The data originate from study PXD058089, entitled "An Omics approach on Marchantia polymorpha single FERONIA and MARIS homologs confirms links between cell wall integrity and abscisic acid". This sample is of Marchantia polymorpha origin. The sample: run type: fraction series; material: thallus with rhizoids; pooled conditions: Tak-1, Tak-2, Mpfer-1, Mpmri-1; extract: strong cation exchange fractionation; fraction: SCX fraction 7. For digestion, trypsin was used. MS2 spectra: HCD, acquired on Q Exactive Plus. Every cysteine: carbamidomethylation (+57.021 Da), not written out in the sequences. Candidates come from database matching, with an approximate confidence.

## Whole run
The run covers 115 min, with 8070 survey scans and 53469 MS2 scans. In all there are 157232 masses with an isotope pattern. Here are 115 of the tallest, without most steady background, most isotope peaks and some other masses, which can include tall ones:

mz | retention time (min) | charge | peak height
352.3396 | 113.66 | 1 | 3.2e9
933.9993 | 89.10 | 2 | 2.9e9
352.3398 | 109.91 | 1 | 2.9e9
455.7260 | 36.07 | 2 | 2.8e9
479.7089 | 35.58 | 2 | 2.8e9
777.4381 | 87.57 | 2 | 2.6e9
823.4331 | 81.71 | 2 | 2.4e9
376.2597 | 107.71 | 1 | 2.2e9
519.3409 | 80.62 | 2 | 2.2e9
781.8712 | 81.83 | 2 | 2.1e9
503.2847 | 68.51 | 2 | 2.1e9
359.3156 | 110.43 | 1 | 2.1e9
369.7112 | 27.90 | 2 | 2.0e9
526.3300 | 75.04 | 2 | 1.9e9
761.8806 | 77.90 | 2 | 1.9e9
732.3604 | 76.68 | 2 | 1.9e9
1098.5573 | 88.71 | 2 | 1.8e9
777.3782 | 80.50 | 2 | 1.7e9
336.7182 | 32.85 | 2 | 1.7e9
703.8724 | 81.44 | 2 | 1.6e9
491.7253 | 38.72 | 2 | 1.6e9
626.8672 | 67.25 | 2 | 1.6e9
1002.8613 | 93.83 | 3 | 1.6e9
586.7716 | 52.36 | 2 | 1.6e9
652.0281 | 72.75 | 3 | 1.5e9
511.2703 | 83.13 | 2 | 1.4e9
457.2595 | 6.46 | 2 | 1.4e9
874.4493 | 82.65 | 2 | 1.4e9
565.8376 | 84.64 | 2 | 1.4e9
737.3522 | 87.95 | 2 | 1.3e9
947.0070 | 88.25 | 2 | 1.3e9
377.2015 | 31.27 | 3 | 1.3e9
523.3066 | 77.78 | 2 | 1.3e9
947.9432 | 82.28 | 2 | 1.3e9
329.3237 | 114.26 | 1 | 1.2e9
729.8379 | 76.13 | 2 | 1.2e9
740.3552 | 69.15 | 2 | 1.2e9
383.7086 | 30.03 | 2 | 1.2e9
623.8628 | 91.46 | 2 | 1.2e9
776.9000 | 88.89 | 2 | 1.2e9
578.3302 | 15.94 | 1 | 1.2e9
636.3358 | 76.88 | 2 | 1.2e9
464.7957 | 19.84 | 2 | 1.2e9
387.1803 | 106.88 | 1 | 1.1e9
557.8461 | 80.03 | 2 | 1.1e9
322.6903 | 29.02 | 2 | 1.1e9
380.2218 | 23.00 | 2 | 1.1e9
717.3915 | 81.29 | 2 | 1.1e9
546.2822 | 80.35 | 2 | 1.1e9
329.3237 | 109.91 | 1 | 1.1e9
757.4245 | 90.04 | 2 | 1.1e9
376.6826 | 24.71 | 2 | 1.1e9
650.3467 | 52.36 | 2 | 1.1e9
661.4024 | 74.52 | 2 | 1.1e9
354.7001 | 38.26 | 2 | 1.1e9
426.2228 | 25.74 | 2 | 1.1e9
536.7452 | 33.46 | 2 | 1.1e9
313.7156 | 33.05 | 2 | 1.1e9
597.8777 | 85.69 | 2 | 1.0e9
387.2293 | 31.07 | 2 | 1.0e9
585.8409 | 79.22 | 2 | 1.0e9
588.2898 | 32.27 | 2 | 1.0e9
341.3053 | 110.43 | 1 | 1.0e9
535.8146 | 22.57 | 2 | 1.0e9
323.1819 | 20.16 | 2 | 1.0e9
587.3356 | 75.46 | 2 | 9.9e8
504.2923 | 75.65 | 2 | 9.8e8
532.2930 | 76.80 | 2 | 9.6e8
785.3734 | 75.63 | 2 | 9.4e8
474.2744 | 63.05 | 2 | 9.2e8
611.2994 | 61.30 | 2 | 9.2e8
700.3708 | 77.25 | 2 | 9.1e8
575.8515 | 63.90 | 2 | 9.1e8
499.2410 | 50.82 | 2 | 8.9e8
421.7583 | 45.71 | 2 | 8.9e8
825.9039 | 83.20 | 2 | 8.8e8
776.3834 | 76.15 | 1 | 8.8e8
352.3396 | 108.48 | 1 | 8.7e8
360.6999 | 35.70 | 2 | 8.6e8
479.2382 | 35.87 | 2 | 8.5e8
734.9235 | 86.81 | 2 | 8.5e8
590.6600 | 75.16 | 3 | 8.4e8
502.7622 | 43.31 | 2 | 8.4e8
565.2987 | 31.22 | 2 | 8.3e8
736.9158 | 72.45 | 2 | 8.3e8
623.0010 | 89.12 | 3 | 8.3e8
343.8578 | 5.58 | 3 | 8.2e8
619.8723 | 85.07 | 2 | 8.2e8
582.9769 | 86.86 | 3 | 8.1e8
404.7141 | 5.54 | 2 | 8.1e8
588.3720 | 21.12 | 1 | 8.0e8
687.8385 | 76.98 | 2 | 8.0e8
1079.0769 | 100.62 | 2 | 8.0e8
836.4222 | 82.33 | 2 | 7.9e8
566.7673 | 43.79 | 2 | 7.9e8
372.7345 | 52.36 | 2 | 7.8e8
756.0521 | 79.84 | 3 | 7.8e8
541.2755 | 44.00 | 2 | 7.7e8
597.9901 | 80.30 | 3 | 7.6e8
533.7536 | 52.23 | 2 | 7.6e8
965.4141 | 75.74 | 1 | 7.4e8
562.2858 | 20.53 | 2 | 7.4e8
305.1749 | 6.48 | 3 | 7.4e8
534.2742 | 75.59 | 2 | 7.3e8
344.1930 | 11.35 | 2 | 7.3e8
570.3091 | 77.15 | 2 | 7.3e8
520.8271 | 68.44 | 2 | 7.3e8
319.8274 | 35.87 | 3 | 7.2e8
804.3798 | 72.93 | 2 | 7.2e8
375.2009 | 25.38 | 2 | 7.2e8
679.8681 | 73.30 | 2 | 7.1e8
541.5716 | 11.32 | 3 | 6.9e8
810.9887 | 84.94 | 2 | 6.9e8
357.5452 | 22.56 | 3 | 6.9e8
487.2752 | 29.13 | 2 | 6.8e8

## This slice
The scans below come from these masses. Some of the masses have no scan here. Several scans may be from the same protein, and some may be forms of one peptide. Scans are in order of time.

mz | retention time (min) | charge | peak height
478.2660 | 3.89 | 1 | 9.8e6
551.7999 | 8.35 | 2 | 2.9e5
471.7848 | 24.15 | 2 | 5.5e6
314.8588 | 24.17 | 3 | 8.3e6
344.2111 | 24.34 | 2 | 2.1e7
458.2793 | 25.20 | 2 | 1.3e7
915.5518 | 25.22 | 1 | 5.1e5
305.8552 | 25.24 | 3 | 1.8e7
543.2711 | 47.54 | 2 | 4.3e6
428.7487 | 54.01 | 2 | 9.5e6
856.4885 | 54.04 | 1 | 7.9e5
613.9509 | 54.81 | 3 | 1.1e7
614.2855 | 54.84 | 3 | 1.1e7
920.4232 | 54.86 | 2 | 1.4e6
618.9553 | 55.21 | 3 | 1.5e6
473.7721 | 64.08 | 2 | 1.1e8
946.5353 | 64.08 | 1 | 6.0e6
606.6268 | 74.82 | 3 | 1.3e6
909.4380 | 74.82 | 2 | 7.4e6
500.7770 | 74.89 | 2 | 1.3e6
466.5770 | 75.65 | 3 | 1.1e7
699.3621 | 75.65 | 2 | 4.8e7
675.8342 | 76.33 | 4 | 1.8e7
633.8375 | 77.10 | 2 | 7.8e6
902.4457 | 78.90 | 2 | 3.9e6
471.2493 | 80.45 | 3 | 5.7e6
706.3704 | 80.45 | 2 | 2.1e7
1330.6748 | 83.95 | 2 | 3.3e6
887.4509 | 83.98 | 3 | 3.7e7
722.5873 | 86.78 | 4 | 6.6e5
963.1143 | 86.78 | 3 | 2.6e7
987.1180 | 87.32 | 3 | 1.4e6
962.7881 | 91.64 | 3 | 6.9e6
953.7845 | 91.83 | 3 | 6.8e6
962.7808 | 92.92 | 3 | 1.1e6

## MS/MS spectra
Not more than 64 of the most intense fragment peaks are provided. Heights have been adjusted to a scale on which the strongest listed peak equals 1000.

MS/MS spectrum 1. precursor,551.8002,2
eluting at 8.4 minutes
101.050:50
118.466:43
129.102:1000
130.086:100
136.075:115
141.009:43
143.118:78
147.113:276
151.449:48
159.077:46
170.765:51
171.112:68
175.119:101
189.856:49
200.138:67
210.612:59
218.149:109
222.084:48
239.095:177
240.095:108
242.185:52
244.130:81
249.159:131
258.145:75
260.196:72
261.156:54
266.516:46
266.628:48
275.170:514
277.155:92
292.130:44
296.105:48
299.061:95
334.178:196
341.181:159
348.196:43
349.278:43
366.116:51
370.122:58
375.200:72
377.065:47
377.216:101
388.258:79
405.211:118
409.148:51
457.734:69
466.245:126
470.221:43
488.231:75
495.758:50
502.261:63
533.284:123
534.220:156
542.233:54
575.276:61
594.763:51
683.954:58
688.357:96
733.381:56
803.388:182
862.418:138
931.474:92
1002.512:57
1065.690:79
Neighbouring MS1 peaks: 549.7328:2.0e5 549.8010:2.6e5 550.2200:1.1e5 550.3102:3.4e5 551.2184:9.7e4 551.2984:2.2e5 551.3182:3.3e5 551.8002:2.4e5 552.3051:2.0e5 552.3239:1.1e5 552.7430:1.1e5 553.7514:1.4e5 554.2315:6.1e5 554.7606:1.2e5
Identified fragments: {"y1": 147.11, "y2": 261.16, "y3": 375.20, "y5": 575.28, "y6": 688.36, "y7": 803.39, "y8": 931.47, "y8²⁺": 466.25, "y9": 1002.51, "b2": 171.11, "y1-H2O": 129.10, "y1-NH3": 130.09, "y2-NH3": 244.13, "y8-NH3²⁺": 457.73, "a2": 143.12}
Leading candidate: VAKDLAENNK via the M+1 peak
How sure: very strong, 99%
Source protein: Chalcone synthase (AXG93_3833s1060, A0A176VJT9)

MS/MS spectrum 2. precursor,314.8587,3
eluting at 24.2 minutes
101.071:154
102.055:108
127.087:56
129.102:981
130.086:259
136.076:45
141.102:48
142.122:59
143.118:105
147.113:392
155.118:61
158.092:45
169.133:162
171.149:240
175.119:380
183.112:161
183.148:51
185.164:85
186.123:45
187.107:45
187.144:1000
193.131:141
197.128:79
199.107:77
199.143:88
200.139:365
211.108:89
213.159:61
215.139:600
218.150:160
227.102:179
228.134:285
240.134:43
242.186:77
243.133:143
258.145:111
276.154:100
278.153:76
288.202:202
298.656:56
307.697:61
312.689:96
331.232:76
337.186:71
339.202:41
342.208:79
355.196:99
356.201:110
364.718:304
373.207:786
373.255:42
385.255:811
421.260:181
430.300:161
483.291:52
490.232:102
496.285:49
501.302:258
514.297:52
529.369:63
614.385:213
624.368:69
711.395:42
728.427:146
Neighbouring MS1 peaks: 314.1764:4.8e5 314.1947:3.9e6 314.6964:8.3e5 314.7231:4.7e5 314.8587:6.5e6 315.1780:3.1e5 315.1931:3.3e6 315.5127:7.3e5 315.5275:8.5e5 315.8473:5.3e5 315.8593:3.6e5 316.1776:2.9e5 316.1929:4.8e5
Identified fragments: {"y1": 147.11, "y2": 276.15, "y3": 373.21, "y3²⁺": 187.11, "y4": 501.30, "y5": 614.39, "y5²⁺": 307.70, "y6": 728.43, "y6²⁺": 364.72, "y7²⁺": 421.26, "b2": 215.14, "y1-H2O": 129.10, "y1-NH3": 130.09, "y2-H2O": 258.15, "y3-H2O": 355.20, "y4-H2O": 483.29, "y6-NH3": 711.40, "y6-NH3²⁺": 356.20, "b2-H2O": 197.13, "a2": 187.14, "int PE-CO": 199.11, "int LN-CO": 200.14, "int PE": 227.10, "int LN": 228.13, "int LK": 242.19, "Imm-E": 102.06}
Leading candidate: TLNLKPEK
How sure: very strong, 99%
Source protein: Chalcone synthase (AXG93_3833s1060, A0A176VJT9)

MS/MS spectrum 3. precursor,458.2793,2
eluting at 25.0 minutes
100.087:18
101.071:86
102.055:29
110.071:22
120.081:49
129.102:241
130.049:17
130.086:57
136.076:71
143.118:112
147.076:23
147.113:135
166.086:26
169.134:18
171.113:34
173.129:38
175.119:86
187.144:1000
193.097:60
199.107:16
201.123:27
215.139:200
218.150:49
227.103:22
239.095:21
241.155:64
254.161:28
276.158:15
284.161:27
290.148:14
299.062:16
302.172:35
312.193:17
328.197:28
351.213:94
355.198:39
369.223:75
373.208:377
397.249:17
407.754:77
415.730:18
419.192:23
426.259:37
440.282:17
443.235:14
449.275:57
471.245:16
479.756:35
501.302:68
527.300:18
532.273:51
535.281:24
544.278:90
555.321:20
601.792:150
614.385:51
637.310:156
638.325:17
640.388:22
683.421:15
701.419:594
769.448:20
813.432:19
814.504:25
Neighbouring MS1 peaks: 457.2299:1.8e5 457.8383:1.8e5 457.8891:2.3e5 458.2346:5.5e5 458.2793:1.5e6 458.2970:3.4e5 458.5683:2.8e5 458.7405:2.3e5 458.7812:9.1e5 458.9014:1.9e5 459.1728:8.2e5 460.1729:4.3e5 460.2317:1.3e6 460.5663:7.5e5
Identified fragments: {"y1": 147.11, "y2": 276.16, "y3": 373.21, "y4": 501.30, "y5": 614.39, "y6": 701.42, "y6²⁺": 351.21, "y7": 814.50, "y7²⁺": 407.75, "b2": 215.14, "b3": 302.17, "b7": 769.45, "y1-H2O": 129.10, "y1-NH3": 130.09, "y3-H2O": 355.20, "b3-H2O": 284.16, "b4-H2O": 397.25, "b6-NH3²⁺": 312.19, "a2": 187.14, "p-H2O²⁺": 449.28, "int LS-CO": 173.13, "int PE-CO": 199.11, "int LS": 201.12, "int PE": 227.10, "Imm-E": 102.06}
Leading candidate: TLSLKPEK
How sure: very strong, 99%
Source protein: a variant or close relative of Chalcone synthase (AXG93_3833s1060, A0A176VJT9)

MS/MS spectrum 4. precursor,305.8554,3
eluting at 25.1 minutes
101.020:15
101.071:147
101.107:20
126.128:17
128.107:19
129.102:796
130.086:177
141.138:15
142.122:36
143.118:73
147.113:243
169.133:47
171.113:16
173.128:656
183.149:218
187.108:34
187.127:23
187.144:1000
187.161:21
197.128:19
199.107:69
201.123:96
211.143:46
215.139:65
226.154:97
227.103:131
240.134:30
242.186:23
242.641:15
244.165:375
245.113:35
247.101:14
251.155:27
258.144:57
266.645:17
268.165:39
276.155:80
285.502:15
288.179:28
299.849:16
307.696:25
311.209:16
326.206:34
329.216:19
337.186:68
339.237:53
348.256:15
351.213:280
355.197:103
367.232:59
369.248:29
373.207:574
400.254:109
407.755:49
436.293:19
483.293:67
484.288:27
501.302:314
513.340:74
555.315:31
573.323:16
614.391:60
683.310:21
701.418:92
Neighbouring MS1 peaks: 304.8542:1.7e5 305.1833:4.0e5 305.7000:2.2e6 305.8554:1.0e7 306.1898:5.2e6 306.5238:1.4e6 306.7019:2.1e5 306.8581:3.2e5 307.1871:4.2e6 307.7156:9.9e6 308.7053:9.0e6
Same neutral mass as scan 3, in a different charge state and at about the same time. Shared peaks include that scan's y1, y2, y3, y4, y5, y6, y6²⁺ and y7²⁺.
Identified fragments: {"y1": 147.11, "y2": 276.16, "y3": 373.21, "y3²⁺": 187.11, "y4": 501.30, "y4²⁺": 251.16, "y5": 614.39, "y5²⁺": 307.70, "y6": 701.42, "y6²⁺": 351.21, "y7²⁺": 407.76, "b2": 215.14, "y1-H2O": 129.10, "y1-NH3": 130.09, "y2-H2O": 258.14, "y3-H2O": 355.20, "y4-H2O": 483.29, "y4-NH3²⁺": 242.64, "b2-H2O": 197.13, "a2": 187.14, "p-H2O³⁺": 299.85, "int LS-CO": 173.13, "int PE-CO": 199.11, "int LS": 201.12, "int KP": 226.15, "int PE": 227.10, "int LK": 242.19, "int SLK-H2O": 311.21, "int SLK": 329.22, "int LKP": 339.24, "Imm-K": 101.11}
Leading candidate: TLSLKPEK
How sure: very strong, 99%
Source protein: a variant or close relative of Chalcone synthase (AXG93_3833s1060, A0A176VJT9)

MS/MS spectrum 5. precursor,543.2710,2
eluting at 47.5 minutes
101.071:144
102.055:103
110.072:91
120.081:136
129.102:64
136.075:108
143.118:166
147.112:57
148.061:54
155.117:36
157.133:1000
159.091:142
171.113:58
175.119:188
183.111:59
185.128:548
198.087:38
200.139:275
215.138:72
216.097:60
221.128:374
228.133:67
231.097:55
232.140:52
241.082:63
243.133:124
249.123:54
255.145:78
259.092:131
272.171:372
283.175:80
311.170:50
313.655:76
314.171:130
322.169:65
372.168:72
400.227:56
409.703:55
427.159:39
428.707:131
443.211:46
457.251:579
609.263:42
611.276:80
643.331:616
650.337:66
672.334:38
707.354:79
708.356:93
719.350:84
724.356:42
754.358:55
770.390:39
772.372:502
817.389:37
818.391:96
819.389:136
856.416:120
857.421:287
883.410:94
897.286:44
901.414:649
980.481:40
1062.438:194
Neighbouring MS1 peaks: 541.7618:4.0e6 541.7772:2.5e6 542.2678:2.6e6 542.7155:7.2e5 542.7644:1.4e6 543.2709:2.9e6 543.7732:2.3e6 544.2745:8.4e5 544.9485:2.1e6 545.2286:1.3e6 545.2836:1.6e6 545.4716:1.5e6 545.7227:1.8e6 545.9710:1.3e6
Identified fragments: {"y1": 175.12, "y2": 272.17, "y3": 400.23, "y4": 457.25, "y5": 643.33, "y5²⁺": 322.17, "y6": 772.37, "y7": 901.41, "b2": 185.13, "b3": 314.17, "b4": 443.21, "y2-NH3": 255.15, "y5-NH3²⁺": 313.66, "y6-H2O": 754.36, "y7-H2O": 883.41, "b5-H2O": 611.28, "a2": 157.13, "int LE-CO": 215.14, "int EE-CO": 231.10, "int EE-H2O": 241.08, "int LE": 243.13, "int EE": 259.09, "int WGQ": 372.17, "Imm-Q": 101.07, "Imm-E": 102.06, "Imm-W": 159.09}
Leading candidate: ALEEWGQPR
How sure: very strong, 99%
Source protein: a variant or close relative of Chalcone synthase (AXG93_3833s1060, A0A176VJT9)

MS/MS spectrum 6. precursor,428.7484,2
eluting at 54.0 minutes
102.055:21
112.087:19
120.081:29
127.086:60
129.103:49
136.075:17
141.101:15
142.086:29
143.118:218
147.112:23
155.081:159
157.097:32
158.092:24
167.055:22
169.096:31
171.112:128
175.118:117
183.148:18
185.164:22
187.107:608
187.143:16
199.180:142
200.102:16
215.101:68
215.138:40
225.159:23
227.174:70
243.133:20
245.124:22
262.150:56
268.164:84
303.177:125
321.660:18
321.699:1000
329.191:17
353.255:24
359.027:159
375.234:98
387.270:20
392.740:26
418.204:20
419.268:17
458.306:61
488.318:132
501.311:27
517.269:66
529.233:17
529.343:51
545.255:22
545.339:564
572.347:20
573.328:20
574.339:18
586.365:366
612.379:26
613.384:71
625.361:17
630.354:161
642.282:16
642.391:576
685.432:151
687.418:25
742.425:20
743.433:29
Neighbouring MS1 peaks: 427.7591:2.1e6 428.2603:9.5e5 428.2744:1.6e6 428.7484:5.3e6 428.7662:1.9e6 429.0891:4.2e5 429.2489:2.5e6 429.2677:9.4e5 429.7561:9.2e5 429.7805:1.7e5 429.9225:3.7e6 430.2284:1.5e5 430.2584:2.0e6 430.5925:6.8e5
Identified fragments: {"y1": 175.12, "y2": 262.15, "y3": 375.23, "y4": 488.32, "y5": 545.34, "y6": 642.39, "y6²⁺": 321.70, "b2": 215.10, "y1-NH3": 158.09, "y2-NH3": 245.12, "y6-NH3": 625.36, "a2": 187.11, "int PG-CO": 127.09, "int GL-CO": 143.12, "int PG": 155.08, "int GL": 171.11, "int PGL": 268.16, "Imm-R-NH3": 112.09}
Leading candidate: DVPGLISR
How sure: very strong, 99%
Source protein: Chalcone synthase (AXG93_3833s1060, A0A176VJT9)
Further peaks fit a co-eluting peptide: LLLVDQR, charge 2, m/z 428.77; its peaks: b2 227.17, y2 303.18, y3 418.20, y4 517.27, y5 630.35, y6 743.43

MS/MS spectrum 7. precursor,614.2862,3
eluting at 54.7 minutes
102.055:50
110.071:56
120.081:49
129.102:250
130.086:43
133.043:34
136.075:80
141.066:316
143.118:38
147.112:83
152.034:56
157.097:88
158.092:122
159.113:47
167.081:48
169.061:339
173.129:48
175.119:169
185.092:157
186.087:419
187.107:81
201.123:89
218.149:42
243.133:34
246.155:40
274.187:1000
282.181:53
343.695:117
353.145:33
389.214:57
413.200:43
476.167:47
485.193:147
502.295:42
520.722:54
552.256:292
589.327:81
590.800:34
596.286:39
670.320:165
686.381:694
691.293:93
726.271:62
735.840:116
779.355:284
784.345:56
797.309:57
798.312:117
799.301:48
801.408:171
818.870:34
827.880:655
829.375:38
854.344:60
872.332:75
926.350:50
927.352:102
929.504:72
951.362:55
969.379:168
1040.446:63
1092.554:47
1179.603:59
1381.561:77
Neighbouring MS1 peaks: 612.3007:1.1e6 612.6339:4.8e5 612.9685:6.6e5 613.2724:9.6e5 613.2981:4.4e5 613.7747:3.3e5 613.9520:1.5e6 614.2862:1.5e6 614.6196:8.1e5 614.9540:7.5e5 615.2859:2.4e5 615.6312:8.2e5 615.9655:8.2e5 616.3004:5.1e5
Identified fragments: {"y1": 175.12, "y2": 274.19, "y3": 389.21, "y4": 502.30, "y5": 589.33, "y6": 686.38, "y6²⁺": 343.70, "y7": 801.41, "y8": 929.50, "y10": 1179.60, "y11²⁺": 670.32, "y12²⁺": 735.84, "y13²⁺": 779.36, "y14²⁺": 827.88, "y14³⁺": 552.26, "b2": 186.09, "y14-H2O²⁺": 818.87, "b2-NH3": 169.06, "b4-NH3": 353.15, "a2": 158.09, "int PS-CO": 157.10, "int PS-H2O": 167.08, "int SL-CO": 173.13, "int PS": 185.09, "int SL": 201.12, "int DPSL": 413.20, "Imm-C(cam)": 133.04, "Imm-Y": 136.08}
Leading candidate: ANPSMCSYKDPSLDVR via the M+1 peak
How sure: very strong, 99%
Source protein: a variant or close relative of Chalcone synthase (AXG93_3833s1060, A0A176VJT9)

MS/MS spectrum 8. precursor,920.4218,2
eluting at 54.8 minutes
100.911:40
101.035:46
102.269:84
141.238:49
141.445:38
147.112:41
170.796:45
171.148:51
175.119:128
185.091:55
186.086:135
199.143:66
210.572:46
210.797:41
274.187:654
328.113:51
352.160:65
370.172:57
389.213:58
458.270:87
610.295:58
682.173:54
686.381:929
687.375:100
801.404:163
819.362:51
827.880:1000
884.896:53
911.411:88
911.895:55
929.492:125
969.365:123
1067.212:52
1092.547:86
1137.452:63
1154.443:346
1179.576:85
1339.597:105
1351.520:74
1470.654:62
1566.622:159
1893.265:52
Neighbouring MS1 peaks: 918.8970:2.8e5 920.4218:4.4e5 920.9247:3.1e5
Identified fragments: {"y1": 175.12, "y2": 274.19, "y3": 389.21, "y6": 686.38, "y7": 801.40, "y8": 929.49, "y9": 1092.55, "y10": 1179.58, "y11": 1339.60, "y12": 1470.65, "y14²⁺": 827.88, "y15²⁺": 884.90, "b2": 186.09, "b4": 370.17, "b10": 1154.44, "b14": 1566.62, "y14-NH3²⁺": 819.36, "b4-H2O": 352.16, "b10-NH3": 1137.45, "p-H2O²⁺": 911.41, "p-NH3²⁺": 911.90, "int PS": 185.09}
Leading candidate: ANPSMCSYKDPSLDVR
How sure: very strong, 99%
Source protein: a variant or close relative of Chalcone synthase (AXG93_3833s1060, A0A176VJT9)

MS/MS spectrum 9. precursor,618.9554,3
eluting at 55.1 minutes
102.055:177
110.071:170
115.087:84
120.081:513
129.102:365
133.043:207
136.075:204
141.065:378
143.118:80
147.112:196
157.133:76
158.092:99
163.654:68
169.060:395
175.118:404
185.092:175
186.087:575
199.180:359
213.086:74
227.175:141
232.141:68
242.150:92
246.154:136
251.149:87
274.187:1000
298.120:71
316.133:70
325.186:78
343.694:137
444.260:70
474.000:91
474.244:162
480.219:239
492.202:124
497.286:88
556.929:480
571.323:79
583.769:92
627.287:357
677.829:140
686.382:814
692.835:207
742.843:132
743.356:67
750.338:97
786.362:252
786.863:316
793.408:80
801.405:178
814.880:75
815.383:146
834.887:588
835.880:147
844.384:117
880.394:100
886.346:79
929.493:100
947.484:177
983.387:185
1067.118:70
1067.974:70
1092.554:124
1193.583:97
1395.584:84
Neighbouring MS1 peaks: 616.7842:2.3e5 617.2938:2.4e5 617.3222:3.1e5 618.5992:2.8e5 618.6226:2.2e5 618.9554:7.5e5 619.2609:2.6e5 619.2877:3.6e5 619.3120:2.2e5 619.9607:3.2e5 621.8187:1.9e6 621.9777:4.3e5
Identified fragments: {"y1": 175.12, "y2": 274.19, "y6": 686.38, "y6²⁺": 343.69, "y7": 801.41, "y12²⁺": 742.84, "y13²⁺": 786.36, "y14²⁺": 834.89, "y14³⁺": 556.93, "b2": 186.09, "y5-H2O": 571.32, "b2-NH3": 169.06, "a2": 158.09, "int PS": 185.09, "int DP": 213.09, "int PSM-H2O": 298.12, "int PSM": 316.13, "Imm-C(cam)": 133.04, "Imm-Y": 136.08, "y13²⁺ M+1": 786.86}
Leading candidate: ANPSMCTYKDPSLDVR via the M+1 peak
How sure: very strong, 99%
Source protein: a variant or close relative of Chalcone synthase (AXG93_3833s1060, A0A176VJT9)

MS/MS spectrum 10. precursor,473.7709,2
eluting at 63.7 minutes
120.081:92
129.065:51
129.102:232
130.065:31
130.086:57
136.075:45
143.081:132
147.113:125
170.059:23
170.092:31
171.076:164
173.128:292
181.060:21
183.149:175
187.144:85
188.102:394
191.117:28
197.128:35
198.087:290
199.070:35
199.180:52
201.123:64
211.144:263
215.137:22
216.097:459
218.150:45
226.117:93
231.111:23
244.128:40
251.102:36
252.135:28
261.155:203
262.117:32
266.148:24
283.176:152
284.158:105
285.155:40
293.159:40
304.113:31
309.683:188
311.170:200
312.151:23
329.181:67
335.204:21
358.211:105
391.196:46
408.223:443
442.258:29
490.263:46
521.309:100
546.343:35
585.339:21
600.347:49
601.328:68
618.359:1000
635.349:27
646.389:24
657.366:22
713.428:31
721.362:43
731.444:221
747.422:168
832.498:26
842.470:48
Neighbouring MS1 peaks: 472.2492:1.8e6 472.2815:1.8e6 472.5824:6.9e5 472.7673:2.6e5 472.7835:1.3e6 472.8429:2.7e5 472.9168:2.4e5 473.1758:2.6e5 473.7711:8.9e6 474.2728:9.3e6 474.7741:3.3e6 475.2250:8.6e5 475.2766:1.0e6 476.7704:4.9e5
Identified fragments: {"y1": 147.11, "y2": 261.16, "y3": 408.22, "y4": 521.31, "y5": 618.36, "y5²⁺": 309.68, "y6": 731.44, "y7": 832.50, "b2": 216.10, "b3": 329.18, "y1-H2O": 129.10, "y1-NH3": 130.09, "y2-NH3": 244.13, "y3-NH3": 391.20, "y5-NH3": 601.33, "b2-H2O": 198.09, "b2-NH3": 199.07, "b3-H2O": 311.17, "b3-NH3": 312.15, "a2": 188.10, "int LP-CO": 183.15, "int TL-CO": 187.14, "int TL-H2O": 197.13, "int LP": 211.14, "int TL": 215.14, "int FN": 262.12, "int PIF": 358.21, "Imm-F": 120.08}
Leading candidate: NTLPIFNK
How sure: very strong, 99%
Source protein: Chalcone synthase (AXG93_3833s1060, A0A176VJT9)

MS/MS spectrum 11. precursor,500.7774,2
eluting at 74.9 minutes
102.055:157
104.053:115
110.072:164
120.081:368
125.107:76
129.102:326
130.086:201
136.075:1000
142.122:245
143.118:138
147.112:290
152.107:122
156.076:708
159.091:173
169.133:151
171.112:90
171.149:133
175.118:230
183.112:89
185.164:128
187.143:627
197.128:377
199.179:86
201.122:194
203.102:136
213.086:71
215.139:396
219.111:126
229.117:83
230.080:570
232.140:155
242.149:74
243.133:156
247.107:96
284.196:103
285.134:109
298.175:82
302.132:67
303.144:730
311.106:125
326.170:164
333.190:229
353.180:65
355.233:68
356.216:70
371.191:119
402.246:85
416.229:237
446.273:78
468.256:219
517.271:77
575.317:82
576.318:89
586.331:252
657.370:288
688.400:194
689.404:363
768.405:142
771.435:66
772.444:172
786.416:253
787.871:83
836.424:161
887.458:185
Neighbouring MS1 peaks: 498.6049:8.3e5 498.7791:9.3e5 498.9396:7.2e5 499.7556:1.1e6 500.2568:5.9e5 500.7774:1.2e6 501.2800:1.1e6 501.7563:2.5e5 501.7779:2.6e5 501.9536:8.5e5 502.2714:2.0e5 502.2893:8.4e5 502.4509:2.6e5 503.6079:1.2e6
Identified fragments: {"y1": 156.08, "y2": 303.14, "y3": 416.23, "y5": 586.33, "y6": 657.37, "y7": 786.42, "y8": 887.46, "b2": 215.14, "y2-H2O": 285.13, "y7-H2O": 768.41, "b2-H2O": 197.13, "b3-H2O": 326.17, "a2": 187.14, "int AGL": 242.15, "int GLI": 284.20, "int TEA": 302.13, "int AGLI": 355.23, "int EAGL": 371.19, "Imm-E": 102.06, "Imm-H": 110.07, "Imm-F": 120.08}
Leading candidate: LTEAGLIFH
How sure: very strong, 99%
Source protein: Chalcone synthase (AXG93_3833s1060, A0A176VJT9)

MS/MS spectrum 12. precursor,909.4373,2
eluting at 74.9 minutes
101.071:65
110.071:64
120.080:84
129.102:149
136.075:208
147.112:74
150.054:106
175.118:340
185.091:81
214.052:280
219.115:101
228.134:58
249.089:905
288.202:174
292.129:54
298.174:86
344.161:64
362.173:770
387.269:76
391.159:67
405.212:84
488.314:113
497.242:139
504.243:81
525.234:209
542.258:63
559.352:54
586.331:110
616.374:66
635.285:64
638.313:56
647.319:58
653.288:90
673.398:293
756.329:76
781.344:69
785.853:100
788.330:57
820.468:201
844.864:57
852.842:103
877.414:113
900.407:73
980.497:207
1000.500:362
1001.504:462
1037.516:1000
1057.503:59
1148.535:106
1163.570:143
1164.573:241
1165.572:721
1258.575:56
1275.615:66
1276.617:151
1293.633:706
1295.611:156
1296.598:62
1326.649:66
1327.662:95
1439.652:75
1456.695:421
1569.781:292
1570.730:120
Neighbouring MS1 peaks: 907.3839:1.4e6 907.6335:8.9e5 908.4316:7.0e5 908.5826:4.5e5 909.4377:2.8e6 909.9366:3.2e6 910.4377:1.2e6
Identified fragments: {"y1": 175.12, "y2": 288.20, "y3": 387.27, "y4": 488.31, "y5": 559.35, "y6": 616.37, "y7": 673.40, "y8": 820.47, "y9": 980.50, "y10": 1037.52, "y11": 1165.57, "y12": 1293.63, "y12²⁺": 647.32, "y13": 1456.70, "y14": 1569.78, "b2": 249.09, "b3": 362.17, "b4": 525.23, "b5": 653.29, "b6": 781.34, "y11-NH3": 1148.54, "y12-H2O": 1275.62, "y12-NH3": 1276.62, "y12-H2O²⁺": 638.31, "y13-NH3": 1439.65, "b2-CH4SO": 185.09, "b3-CH4SO": 298.17, "b3-H2O": 344.16, "b5-H2O": 635.29, "a4": 497.24, "int YQ": 292.13, "int LYQ": 405.21, "Imm-Q": 101.07, "Imm-F": 120.08, "Imm-Y": 136.08}
Leading candidate: TM[+15.9949]LYQQGCFGGATVLR
How sure: very strong, 99%
Source protein: Chalcone synthase (AXG93_3833s1060, A0A176VJT9)

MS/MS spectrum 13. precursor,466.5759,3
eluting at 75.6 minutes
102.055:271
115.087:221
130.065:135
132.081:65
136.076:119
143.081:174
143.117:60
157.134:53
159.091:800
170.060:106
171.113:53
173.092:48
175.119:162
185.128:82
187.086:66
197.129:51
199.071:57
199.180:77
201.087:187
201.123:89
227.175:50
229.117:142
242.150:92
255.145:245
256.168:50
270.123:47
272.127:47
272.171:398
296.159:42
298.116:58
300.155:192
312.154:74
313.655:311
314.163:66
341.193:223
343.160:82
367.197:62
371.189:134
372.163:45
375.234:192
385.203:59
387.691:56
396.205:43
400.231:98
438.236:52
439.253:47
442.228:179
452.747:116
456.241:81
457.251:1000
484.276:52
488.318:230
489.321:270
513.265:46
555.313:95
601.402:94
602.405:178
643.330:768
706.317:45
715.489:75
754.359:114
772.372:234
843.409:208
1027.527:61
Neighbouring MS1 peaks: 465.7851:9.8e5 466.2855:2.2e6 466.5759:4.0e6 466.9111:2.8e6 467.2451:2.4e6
Identified fragments: {"y1": 175.12, "y2": 272.17, "y3": 400.23, "y4": 457.25, "y5": 643.33, "y6": 772.37, "y7": 843.41, "y9": 1027.53, "b2": 143.08, "b3": 242.15, "b4": 371.19, "b5": 442.23, "b6": 555.31, "y2-NH3": 255.15, "y5-NH3²⁺": 313.66, "y6-H2O": 754.36, "a2": 115.09, "int AV-CO": 143.12, "int AL-CO": 157.13, "int AV": 171.11, "int EA-CO": 173.09, "int AL": 185.13, "int EA": 201.09, "int VE-CO": 201.12, "int VE": 229.12, "int ALA": 256.17, "int AVE": 300.16, "Imm-E": 102.06, "Imm-W": 159.09}
Leading candidate: AAVEALAEWGQPR
How sure: very strong, 99%
Source protein: a variant or close relative of Chalcone synthase (AXG93_3833s1060, A0A176VJT9)

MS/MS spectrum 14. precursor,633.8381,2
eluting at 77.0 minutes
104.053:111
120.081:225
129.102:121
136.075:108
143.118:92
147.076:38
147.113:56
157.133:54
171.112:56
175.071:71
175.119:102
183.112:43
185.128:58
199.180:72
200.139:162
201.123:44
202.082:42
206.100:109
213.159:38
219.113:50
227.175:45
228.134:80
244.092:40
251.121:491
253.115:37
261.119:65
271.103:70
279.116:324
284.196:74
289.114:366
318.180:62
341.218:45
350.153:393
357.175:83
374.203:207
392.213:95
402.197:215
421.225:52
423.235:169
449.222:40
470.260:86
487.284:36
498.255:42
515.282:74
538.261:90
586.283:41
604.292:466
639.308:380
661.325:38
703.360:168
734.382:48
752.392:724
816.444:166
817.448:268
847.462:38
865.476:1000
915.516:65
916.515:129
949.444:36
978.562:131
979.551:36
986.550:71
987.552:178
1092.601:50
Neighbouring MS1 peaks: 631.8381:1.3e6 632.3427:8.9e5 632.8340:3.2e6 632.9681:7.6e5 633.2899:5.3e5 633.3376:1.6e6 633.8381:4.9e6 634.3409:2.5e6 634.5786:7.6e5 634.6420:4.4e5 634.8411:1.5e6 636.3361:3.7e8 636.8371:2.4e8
Identified fragments: {"y1": 175.12, "y3": 423.24, "y4": 538.26, "y5": 639.31, "y6": 752.39, "y7": 865.48, "y8": 978.56, "y9": 1092.60, "b2": 175.07, "b3": 289.11, "b4": 402.20, "b5": 515.28, "y6-H2O": 734.38, "y7-H2O": 847.46, "b3-H2O": 271.10, "b5-NH3": 498.26, "a2": 147.08, "a3": 261.12, "a4": 374.20, "a5": 487.28, "int IL-CO": 199.18, "int NI-CO": 200.14, "int SN": 202.08, "int IL": 227.18, "int NI": 228.13, "int NIL": 341.22, "Imm-F": 120.08}
Leading candidate: SSNILLTDTFR
How sure: very strong, 99%
Source protein: non-specific serine/threonine protein kinase (AXG93_4012s1270, A0A176VN33)

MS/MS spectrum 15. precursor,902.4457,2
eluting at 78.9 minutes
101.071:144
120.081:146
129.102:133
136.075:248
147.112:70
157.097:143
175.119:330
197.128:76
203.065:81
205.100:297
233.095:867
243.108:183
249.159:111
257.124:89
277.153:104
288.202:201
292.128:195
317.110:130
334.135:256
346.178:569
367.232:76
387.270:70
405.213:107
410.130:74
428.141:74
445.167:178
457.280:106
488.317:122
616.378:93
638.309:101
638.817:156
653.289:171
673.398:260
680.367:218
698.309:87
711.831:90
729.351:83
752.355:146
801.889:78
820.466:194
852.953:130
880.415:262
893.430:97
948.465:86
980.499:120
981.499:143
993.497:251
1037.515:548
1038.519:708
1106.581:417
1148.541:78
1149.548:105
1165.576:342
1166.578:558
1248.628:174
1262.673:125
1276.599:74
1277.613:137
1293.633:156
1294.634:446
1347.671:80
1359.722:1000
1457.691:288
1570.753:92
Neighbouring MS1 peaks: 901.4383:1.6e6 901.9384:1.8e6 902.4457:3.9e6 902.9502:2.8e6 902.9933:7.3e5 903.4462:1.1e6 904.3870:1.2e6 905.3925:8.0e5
Identified fragments: {"y1": 175.12, "y2": 288.20, "y3": 387.27, "y4": 488.32, "y6": 616.38, "y7": 673.40, "y8": 820.47, "y9": 980.50, "y10": 1037.52, "y11": 1165.58, "y12": 1293.63, "b2": 233.10, "b3": 346.18, "y11-NH3": 1148.54, "y12-NH3": 1276.60, "y12-H2O²⁺": 638.31, "a2": 205.10, "int LYQ": 405.21, "Imm-Q": 101.07, "Imm-F": 120.08, "Imm-Y": 136.08, "y9 M+1": 981.50, "y10 M+1": 1038.52, "y11-NH3 M+1": 1149.55, "y11 M+1": 1166.58, "y12-NH3 M+1": 1277.61, "y12 M+1": 1294.63}
Leading candidate: TMLYQQGCFGGATVLR via the M+2 peak
How sure: strong, 90%
Source protein: Chalcone synthase (AXG93_3833s1060, A0A176VJT9)

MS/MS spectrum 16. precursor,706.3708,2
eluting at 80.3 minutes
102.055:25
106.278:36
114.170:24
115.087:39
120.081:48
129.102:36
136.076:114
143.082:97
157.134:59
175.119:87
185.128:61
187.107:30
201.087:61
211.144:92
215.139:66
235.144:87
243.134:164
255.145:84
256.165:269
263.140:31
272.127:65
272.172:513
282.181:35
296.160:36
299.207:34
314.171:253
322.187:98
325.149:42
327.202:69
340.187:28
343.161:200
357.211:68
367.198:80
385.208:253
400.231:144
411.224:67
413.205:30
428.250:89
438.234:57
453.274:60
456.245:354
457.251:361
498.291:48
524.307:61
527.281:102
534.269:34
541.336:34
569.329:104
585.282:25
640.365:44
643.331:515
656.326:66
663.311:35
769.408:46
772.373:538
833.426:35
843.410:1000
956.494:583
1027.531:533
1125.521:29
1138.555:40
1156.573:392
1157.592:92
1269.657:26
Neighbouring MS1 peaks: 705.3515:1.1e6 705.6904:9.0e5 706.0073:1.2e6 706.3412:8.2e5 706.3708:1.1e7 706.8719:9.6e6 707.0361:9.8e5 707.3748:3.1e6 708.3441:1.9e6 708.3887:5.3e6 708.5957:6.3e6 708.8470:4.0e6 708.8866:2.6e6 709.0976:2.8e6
Identified fragments: {"y1": 175.12, "y2": 272.17, "y3": 400.23, "y4": 457.25, "y5": 643.33, "y6": 772.37, "y7": 843.41, "y8": 956.49, "y9": 1027.53, "y10": 1156.57, "y11": 1269.66, "b2": 143.08, "b3": 256.17, "b4": 385.21, "b5": 456.25, "b6": 569.33, "b7": 640.37, "b8": 769.41, "y2-NH3": 255.15, "y7-H2O²⁺": 413.21, "y10-H2O": 1138.56, "b4-H2O": 367.20, "b5-H2O": 438.23, "a2": 115.09, "a4": 357.21, "a5": 428.25, "a6": 541.34, "int AI-CO": 157.13, "int AI": 185.13, "int EA": 201.09, "int IE-CO": 215.14, "int IE": 243.13, "int AIE-H2O": 296.16, "int AIE": 314.17, "Imm-E": 102.06}
Leading candidate: AAIEALAEWGQPR
How sure: very strong, 99%
Source protein: Chalcone synthase (AXG93_3833s1060, A0A176VJT9)

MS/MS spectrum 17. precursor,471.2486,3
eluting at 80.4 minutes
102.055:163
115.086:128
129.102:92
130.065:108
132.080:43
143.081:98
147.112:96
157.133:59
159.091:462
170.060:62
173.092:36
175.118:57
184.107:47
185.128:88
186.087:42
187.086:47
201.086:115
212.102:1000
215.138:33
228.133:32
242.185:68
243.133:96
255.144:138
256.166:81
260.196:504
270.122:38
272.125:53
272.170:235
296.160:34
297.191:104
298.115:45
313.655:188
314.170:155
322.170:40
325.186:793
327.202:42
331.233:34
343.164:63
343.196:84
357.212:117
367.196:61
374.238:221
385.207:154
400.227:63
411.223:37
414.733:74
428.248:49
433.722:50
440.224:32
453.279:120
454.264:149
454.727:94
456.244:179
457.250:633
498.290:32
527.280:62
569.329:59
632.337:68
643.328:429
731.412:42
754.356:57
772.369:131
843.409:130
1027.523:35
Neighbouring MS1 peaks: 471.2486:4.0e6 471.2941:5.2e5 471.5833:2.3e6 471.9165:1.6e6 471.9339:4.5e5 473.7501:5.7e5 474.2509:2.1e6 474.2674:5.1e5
The same neutral mass as scan 16, at another charge and at about the same time. The peaks in common include that scan's y1, y2, y3, y4, y5, y6, y7 and y9.
Identified fragments: {"y1": 175.12, "y2": 272.17, "y3": 400.23, "y4": 457.25, "y5": 643.33, "y5²⁺": 322.17, "y6": 772.37, "y7": 843.41, "y9": 1027.52, "b2": 143.08, "b3": 256.17, "b4": 385.21, "b5": 456.24, "b6": 569.33, "y2-NH3": 255.14, "y4-NH3": 440.22, "y5-NH3²⁺": 313.66, "y6-H2O": 754.36, "b4-H2O": 367.20, "a2": 115.09, "a4": 357.21, "a5": 428.25, "int AIE-H2O": 296.16, "int AIE": 314.17, "Imm-E": 102.06, "Imm-W": 159.09}
Leading candidate: AAIEALAEWGQPR
How sure: very strong, 99%
Source protein: Chalcone synthase (AXG93_3833s1060, A0A176VJT9)

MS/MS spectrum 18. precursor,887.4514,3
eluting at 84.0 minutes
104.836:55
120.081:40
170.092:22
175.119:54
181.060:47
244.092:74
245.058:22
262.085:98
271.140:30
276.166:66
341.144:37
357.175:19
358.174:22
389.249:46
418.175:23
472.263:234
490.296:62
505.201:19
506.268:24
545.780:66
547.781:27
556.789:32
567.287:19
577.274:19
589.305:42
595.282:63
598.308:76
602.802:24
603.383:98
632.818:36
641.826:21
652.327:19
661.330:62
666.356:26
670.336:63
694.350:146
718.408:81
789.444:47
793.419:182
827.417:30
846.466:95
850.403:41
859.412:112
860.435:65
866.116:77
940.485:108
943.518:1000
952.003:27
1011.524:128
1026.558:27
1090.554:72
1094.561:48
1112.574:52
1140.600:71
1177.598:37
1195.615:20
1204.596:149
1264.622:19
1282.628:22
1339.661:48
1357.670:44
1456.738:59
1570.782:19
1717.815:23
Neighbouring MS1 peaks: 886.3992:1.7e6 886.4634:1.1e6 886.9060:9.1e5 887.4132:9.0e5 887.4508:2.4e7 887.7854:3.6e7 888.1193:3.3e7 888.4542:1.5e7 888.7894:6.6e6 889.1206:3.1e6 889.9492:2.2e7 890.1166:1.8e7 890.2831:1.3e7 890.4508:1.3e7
Identified fragments: {"y1": 175.12, "y2": 276.17, "y3": 389.25, "y4": 490.30, "y5": 603.38, "y6": 718.41, "y7": 789.44, "y8": 846.47, "y9": 943.52, "y9²⁺": 472.26, "y10": 1090.55, "y10²⁺": 545.78, "y11": 1204.60, "y11²⁺": 602.80, "b2": 244.09, "b3": 357.18, "b5": 595.28, "b6": 694.35, "b7": 793.42, "b8": 940.49, "b9": 1011.52, "b9²⁺": 506.27, "b10": 1112.57, "b10²⁺": 556.79, "b13": 1357.67, "b14": 1456.74, "b15": 1570.78, "b16": 1717.82, "b16²⁺": 859.41, "y10-CH4SO": 1026.56, "y11-CH4SO": 1140.60, "b5-H2O": 577.27, "b10-H2O": 1094.56, "b10-H2O²⁺": 547.78, "b11-H2O": 1195.62, "b11-H2O²⁺": 598.31, "b12-H2O²⁺": 641.83, "b13-H2O": 1339.66, "b13-H2O²⁺": 670.34, "b16-H2O²⁺": 850.40, "a5": 567.29, "a6": 666.36, "p-CH4SO³⁺": 866.12, "int NM[+15.9949]": 262.09, "int GVN": 271.14, "int PGAD": 341.14, "int SGVN": 358.17, "int GVNM[+15.9949]": 418.18, "Imm-F": 120.08}
Leading candidate: DQITHVVFATTSGVNM[+15.9949]PGADLTLTR
How sure: very strong, 99%
Source protein: Chalcone synthase (AXG93_3833s1060, A0A176VJT9)

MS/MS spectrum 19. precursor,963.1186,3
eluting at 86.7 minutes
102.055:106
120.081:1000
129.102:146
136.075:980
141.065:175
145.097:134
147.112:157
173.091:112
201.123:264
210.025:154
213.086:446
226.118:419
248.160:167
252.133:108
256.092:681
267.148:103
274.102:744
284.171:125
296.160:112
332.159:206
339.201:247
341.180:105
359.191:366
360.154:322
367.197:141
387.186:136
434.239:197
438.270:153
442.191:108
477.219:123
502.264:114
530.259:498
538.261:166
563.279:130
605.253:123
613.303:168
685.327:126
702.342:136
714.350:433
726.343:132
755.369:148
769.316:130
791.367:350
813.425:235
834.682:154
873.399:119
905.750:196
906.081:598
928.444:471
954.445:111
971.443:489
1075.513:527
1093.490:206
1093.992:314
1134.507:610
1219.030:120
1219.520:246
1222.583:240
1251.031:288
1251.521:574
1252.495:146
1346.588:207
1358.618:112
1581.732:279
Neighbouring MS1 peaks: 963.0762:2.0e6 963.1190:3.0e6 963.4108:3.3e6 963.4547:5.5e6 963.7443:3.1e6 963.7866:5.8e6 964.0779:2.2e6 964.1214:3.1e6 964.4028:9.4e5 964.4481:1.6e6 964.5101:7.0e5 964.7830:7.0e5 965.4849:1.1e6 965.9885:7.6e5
Identified fragments: {"y1": 147.11, "y2": 284.17, "y5": 613.30, "y6": 714.35, "y7": 813.43, "y8": 928.44, "y9": 1075.51, "y9²⁺": 538.26, "y10": 1222.58, "y11²⁺": 685.33, "y13": 1581.73, "y13²⁺": 791.37, "y18²⁺": 1093.49, "y22³⁺": 873.40, "y23³⁺": 905.75, "b2": 173.09, "b4": 367.20, "b7": 702.34, "y1-H2O": 129.10, "y2-NH3": 267.15, "b3-H2O": 252.13, "a2": 145.10, "a4": 339.20, "int TPP": 296.16, "int AYP": 332.16, "int PDF": 360.15, "int PQSE": 442.19, "int PPTAY": 530.26, "int PQSEY": 605.25, "int PDFFFD": 769.32, "Imm-E": 102.06, "Imm-F": 120.08, "Imm-Y": 136.08, "y23³⁺ M+1": 906.08, "y18²⁺ M+1": 1093.99}
Leading candidate: ATPPTAYPQSEYPDFFFDVTNTNHK
How sure: strong, 90%
Source protein: a variant or close relative of Chalcone synthase (AXG93_3833s1060, A0A176VJT9)

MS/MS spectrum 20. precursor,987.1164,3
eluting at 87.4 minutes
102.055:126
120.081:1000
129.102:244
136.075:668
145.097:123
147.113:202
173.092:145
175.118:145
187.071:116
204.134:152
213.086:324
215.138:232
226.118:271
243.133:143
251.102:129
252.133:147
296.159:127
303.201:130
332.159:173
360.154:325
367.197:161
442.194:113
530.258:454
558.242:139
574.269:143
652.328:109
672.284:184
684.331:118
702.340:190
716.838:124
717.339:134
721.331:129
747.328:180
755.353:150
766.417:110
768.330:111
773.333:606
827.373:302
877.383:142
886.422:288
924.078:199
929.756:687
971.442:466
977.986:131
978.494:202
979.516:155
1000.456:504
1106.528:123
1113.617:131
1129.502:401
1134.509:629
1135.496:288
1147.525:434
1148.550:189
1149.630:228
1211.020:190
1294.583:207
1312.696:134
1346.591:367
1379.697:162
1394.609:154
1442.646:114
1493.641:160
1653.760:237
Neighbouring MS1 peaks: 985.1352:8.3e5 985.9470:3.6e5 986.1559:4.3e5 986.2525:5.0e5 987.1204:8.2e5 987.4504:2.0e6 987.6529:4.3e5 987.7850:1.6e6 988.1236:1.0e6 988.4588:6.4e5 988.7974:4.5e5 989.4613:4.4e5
Identified fragments: {"y1": 147.11, "y4": 558.24, "y5": 672.28, "y6": 773.33, "y7": 886.42, "y8": 1000.46, "y9": 1147.53, "y9²⁺": 574.27, "y10": 1294.58, "y11²⁺": 721.33, "y13": 1653.76, "y13²⁺": 827.37, "y18²⁺": 1129.50, "y19²⁺": 1211.02, "y23³⁺": 929.76, "b2": 173.09, "b4": 367.20, "b7": 702.34, "y1-H2O": 129.10, "b3-H2O": 252.13, "b7-H2O": 684.33, "a2": 145.10, "int PD": 213.09, "int IT": 215.14, "int PQ": 226.12, "int TPP": 296.16, "int AYP": 332.16, "int PDF": 360.15, "int PQSE": 442.19, "int PPTAY": 530.26, "int PDFFFN": 768.33, "Imm-E": 102.06, "Imm-F": 120.08, "Imm-Y": 136.08}
Leading candidate: ATPPTAYPQSEYPDFFFNITNCNHK
How sure: very strong, 99%
Source protein: a variant or close relative of Chalcone synthase (AXG93_3833s1060, A0A176VJT9)

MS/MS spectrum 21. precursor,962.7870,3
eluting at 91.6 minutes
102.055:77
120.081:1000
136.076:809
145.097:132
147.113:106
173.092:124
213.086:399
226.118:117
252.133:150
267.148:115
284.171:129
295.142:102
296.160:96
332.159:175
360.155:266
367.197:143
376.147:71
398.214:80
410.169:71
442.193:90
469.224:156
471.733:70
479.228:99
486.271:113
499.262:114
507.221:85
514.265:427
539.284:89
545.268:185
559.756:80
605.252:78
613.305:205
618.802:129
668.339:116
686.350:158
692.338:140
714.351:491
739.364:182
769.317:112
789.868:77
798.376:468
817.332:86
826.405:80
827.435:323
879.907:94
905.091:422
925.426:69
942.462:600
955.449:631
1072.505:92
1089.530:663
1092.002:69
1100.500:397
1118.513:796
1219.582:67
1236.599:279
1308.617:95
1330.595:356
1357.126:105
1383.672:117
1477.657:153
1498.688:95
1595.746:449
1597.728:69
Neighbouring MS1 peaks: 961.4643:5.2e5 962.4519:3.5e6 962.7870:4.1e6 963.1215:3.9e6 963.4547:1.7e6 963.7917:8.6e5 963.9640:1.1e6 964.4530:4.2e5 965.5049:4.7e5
Identified fragments: {"y1": 147.11, "y2": 284.17, "y3": 398.21, "y4": 499.26, "y5": 613.31, "y6": 714.35, "y7": 827.44, "y8": 942.46, "y8²⁺": 471.73, "y9": 1089.53, "y9²⁺": 545.27, "y10": 1236.60, "y10²⁺": 618.80, "y11": 1383.67, "y11²⁺": 692.34, "y12": 1498.69, "y13": 1595.75, "y13²⁺": 798.38, "y14²⁺": 879.91, "y18²⁺": 1100.50, "y23²⁺": 1357.13, "y23³⁺": 905.09, "b2": 173.09, "b4": 367.20, "b6": 539.28, "b7": 686.35, "y2-NH3": 267.15, "y9-NH3": 1072.51, "y10-NH3": 1219.58, "y13-NH3²⁺": 789.87, "b3-H2O": 252.13, "b7-H2O": 668.34, "a2": 145.10, "int PD": 213.09, "int PQ": 226.12, "int FF": 295.14, "int TPP": 296.16, "int PDF": 360.16, "int YPD": 376.15, "int DFF": 410.17, "int PQSE": 442.19, "int PDFF": 507.22, "int PPTAF": 514.27, "int PQSEY": 605.25, "int PDFFFD": 769.32, "Imm-E": 102.06, "Imm-F": 120.08, "Imm-Y": 136.08}
Leading candidate: ATPPTAFPQSEYPDFFFDITNTNHK via the M+1 peak
How sure: very strong, 99%
Source protein: Chalcone synthase (AXG93_3833s1060, A0A176VJT9)

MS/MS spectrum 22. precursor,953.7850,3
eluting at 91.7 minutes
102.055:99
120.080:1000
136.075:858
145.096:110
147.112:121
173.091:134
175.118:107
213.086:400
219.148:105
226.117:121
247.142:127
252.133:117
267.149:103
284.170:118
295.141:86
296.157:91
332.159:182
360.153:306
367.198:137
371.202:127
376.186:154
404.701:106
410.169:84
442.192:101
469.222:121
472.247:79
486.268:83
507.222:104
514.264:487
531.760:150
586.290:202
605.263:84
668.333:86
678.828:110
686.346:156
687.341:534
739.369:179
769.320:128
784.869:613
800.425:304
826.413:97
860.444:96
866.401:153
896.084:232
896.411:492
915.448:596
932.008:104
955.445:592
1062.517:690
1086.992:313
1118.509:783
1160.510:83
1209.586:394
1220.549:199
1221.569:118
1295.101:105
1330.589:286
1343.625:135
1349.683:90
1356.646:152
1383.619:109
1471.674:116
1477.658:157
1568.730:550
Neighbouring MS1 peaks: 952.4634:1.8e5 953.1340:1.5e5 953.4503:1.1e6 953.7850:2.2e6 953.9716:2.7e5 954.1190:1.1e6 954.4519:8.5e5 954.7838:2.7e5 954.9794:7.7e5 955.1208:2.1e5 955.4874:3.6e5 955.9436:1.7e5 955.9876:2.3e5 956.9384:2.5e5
Identified fragments: {"y1": 147.11, "y2": 284.17, "y3": 371.20, "y4": 472.25, "y5": 586.29, "y6": 687.34, "y7": 800.43, "y8": 915.45, "y9": 1062.52, "y9²⁺": 531.76, "y10": 1209.59, "y11": 1356.65, "y11²⁺": 678.83, "y12": 1471.67, "y13": 1568.73, "y13²⁺": 784.87, "y14²⁺": 866.40, "y18²⁺": 1086.99, "y19²⁺": 1160.51, "y22²⁺": 1295.10, "y23²⁺": 1343.63, "y23³⁺": 896.08, "b2": 173.09, "b4": 367.20, "b7": 686.35, "b3-H2O": 252.13, "b7-H2O": 668.33, "a2": 145.10, "int PD": 213.09, "int PQ": 226.12, "int FF-CO": 267.15, "int FF": 295.14, "int TPP": 296.16, "int PDF": 360.15, "int FDI": 376.19, "int DFF": 410.17, "int PQSE": 442.19, "int PDFF": 507.22, "int PPTAF": 514.26, "int PDFFFD": 769.32, "Imm-E": 102.06, "Imm-F": 120.08, "Imm-Y": 136.08, "y23³⁺ M+1": 896.41}
Leading candidate: ATPPTAFPQSEYPDFFFDITNTSHK via the M+1 peak
How sure: very strong, 99%
Source protein: a variant or close relative of Chalcone synthase (AXG93_3833s1060, A0A176VJT9)

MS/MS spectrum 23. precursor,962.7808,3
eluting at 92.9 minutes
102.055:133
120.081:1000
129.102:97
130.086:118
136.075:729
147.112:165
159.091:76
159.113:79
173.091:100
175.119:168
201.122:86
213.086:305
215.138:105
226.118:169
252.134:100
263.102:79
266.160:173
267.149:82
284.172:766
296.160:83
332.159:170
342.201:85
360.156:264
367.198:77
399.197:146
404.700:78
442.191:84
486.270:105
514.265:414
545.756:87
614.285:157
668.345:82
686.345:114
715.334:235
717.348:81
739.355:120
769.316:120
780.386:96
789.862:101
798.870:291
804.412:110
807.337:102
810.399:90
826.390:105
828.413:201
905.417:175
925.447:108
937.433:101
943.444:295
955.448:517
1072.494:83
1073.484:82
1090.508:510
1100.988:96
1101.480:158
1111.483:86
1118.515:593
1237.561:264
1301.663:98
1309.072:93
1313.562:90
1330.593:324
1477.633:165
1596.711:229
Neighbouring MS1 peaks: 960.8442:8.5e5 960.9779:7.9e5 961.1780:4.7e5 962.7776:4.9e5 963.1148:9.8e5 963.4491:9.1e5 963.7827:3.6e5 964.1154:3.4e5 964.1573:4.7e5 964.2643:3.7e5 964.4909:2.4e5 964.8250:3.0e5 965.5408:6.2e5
Identified fragments: {"y1": 147.11, "y2": 284.17, "y3": 399.20, "y5": 614.29, "y6": 715.33, "y7": 828.41, "y8": 943.44, "y9": 1090.51, "y9²⁺": 545.76, "y10": 1237.56, "y13": 1596.71, "y13²⁺": 798.87, "y18²⁺": 1100.99, "y22²⁺": 1309.07, "y23³⁺": 905.42, "b2": 173.09, "b4": 367.20, "b7": 686.35, "y1-H2O": 129.10, "y1-NH3": 130.09, "y2-H2O": 266.16, "y2-NH3": 267.15, "y7-H2O": 810.40, "y8-H2O": 925.45, "y9-H2O": 1072.49, "y9-NH3": 1073.48, "y13-H2O²⁺": 789.86, "b3-H2O": 252.13, "b7-H2O": 668.35, "int PD": 213.09, "int IT": 215.14, "int PQ": 226.12, "int DF": 263.10, "int TPP": 296.16, "int PDF": 360.16, "int PQSE": 442.19, "int PPTAF": 514.27, "int PDFFFD": 769.32, "Imm-E": 102.06, "Imm-F": 120.08, "Imm-Y": 136.08}
Leading candidate: ATPPTAFPQSEYPDFFFDITNTN[+0.9840]HK
How sure: very strong, 98%
Source protein: Chalcone synthase (AXG93_3833s1060, A0A176VJT9)

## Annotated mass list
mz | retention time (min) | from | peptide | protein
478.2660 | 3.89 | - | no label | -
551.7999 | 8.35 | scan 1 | VAKDLAENNK via the M+1 peak | Chalcone synthase (A0A176VJT9)
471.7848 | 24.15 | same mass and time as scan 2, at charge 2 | TLNLKPEK | Chalcone synthase (A0A176VJT9)
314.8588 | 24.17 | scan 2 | TLNLKPEK | Chalcone synthase (A0A176VJT9)
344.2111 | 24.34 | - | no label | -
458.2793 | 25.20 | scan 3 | TLSLKPEK | a variant or close relative of Chalcone synthase (A0A176VJT9)
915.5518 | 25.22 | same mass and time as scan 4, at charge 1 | TLSLKPEK | a variant or close relative of Chalcone synthase (A0A176VJT9)
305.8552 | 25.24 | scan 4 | TLSLKPEK | a variant or close relative of Chalcone synthase (A0A176VJT9)
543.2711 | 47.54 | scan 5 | ALEEWGQPR | a variant or close relative of Chalcone synthase (A0A176VJT9)
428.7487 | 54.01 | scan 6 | DVPGLISR | Chalcone synthase (A0A176VJT9)
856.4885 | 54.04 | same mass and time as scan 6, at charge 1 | DVPGLISR | Chalcone synthase (A0A176VJT9)
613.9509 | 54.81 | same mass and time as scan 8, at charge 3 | ANPSMCSYKDPSLDVR | a variant or close relative of Chalcone synthase (A0A176VJT9)
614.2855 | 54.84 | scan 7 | ANPSMCSYKDPSLDVR via the M+1 peak | a variant or close relative of Chalcone synthase (A0A176VJT9)
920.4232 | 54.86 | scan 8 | ANPSMCSYKDPSLDVR | a variant or close relative of Chalcone synthase (A0A176VJT9)
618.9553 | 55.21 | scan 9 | ANPSMCTYKDPSLDVR via the M+1 peak | a variant or close relative of Chalcone synthase (A0A176VJT9)
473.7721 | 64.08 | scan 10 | NTLPIFNK | Chalcone synthase (A0A176VJT9)
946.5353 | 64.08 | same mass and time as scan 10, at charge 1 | NTLPIFNK | Chalcone synthase (A0A176VJT9)
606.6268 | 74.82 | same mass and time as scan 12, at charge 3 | TM[+15.9949]LYQQGCFGGATVLR | Chalcone synthase (A0A176VJT9)
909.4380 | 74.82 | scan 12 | TM[+15.9949]LYQQGCFGGATVLR | Chalcone synthase (A0A176VJT9)
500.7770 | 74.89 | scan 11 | LTEAGLIFH | Chalcone synthase (A0A176VJT9)
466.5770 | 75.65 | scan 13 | AAVEALAEWGQPR | a variant or close relative of Chalcone synthase (A0A176VJT9)
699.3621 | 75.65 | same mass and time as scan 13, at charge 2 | AAVEALAEWGQPR | a variant or close relative of Chalcone synthase (A0A176VJT9)
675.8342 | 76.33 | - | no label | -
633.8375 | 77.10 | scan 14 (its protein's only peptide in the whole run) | SSNILLTDTFR | non-specific serine/threonine protein kinase (A0A176VN33) (rests on one peptide)
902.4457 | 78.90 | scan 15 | TMLYQQGCFGGATVLR via the M+2 peak | Chalcone synthase (A0A176VJT9)
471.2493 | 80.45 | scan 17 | AAIEALAEWGQPR | Chalcone synthase (A0A176VJT9)
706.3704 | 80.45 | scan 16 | AAIEALAEWGQPR | Chalcone synthase (A0A176VJT9)
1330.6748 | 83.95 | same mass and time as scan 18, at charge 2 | DQITHVVFATTSGVNM[+15.9949]PGADLTLTR | Chalcone synthase (A0A176VJT9)
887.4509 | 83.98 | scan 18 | DQITHVVFATTSGVNM[+15.9949]PGADLTLTR | Chalcone synthase (A0A176VJT9)
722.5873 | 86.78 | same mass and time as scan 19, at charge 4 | ATPPTAYPQSEYPDFFFDVTNTNHK | a variant or close relative of Chalcone synthase (A0A176VJT9)
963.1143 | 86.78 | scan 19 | ATPPTAYPQSEYPDFFFDVTNTNHK | a variant or close relative of Chalcone synthase (A0A176VJT9)
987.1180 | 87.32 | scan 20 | ATPPTAYPQSEYPDFFFNITNCNHK | a variant or close relative of Chalcone synthase (A0A176VJT9)
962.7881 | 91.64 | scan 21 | ATPPTAFPQSEYPDFFFDITNTNHK via the M+1 peak | Chalcone synthase (A0A176VJT9)
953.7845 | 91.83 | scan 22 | ATPPTAFPQSEYPDFFFDITNTSHK via the M+1 peak | a variant or close relative of Chalcone synthase (A0A176VJT9)
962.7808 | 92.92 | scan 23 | ATPPTAFPQSEYPDFFFDITNTN[+0.9840]HK | Chalcone synthase (A0A176VJT9)

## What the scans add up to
- Scans 1, 2, 3, 4, 5, 6, 7, 8, 9, 10, 11, 12, 13, 15, 16, 17, 18, 19, 20, 21, 22 and 23: 17 peptides of Chalcone synthase (AXG93_3833s1060, A0A176VJT9) or of its close relatives.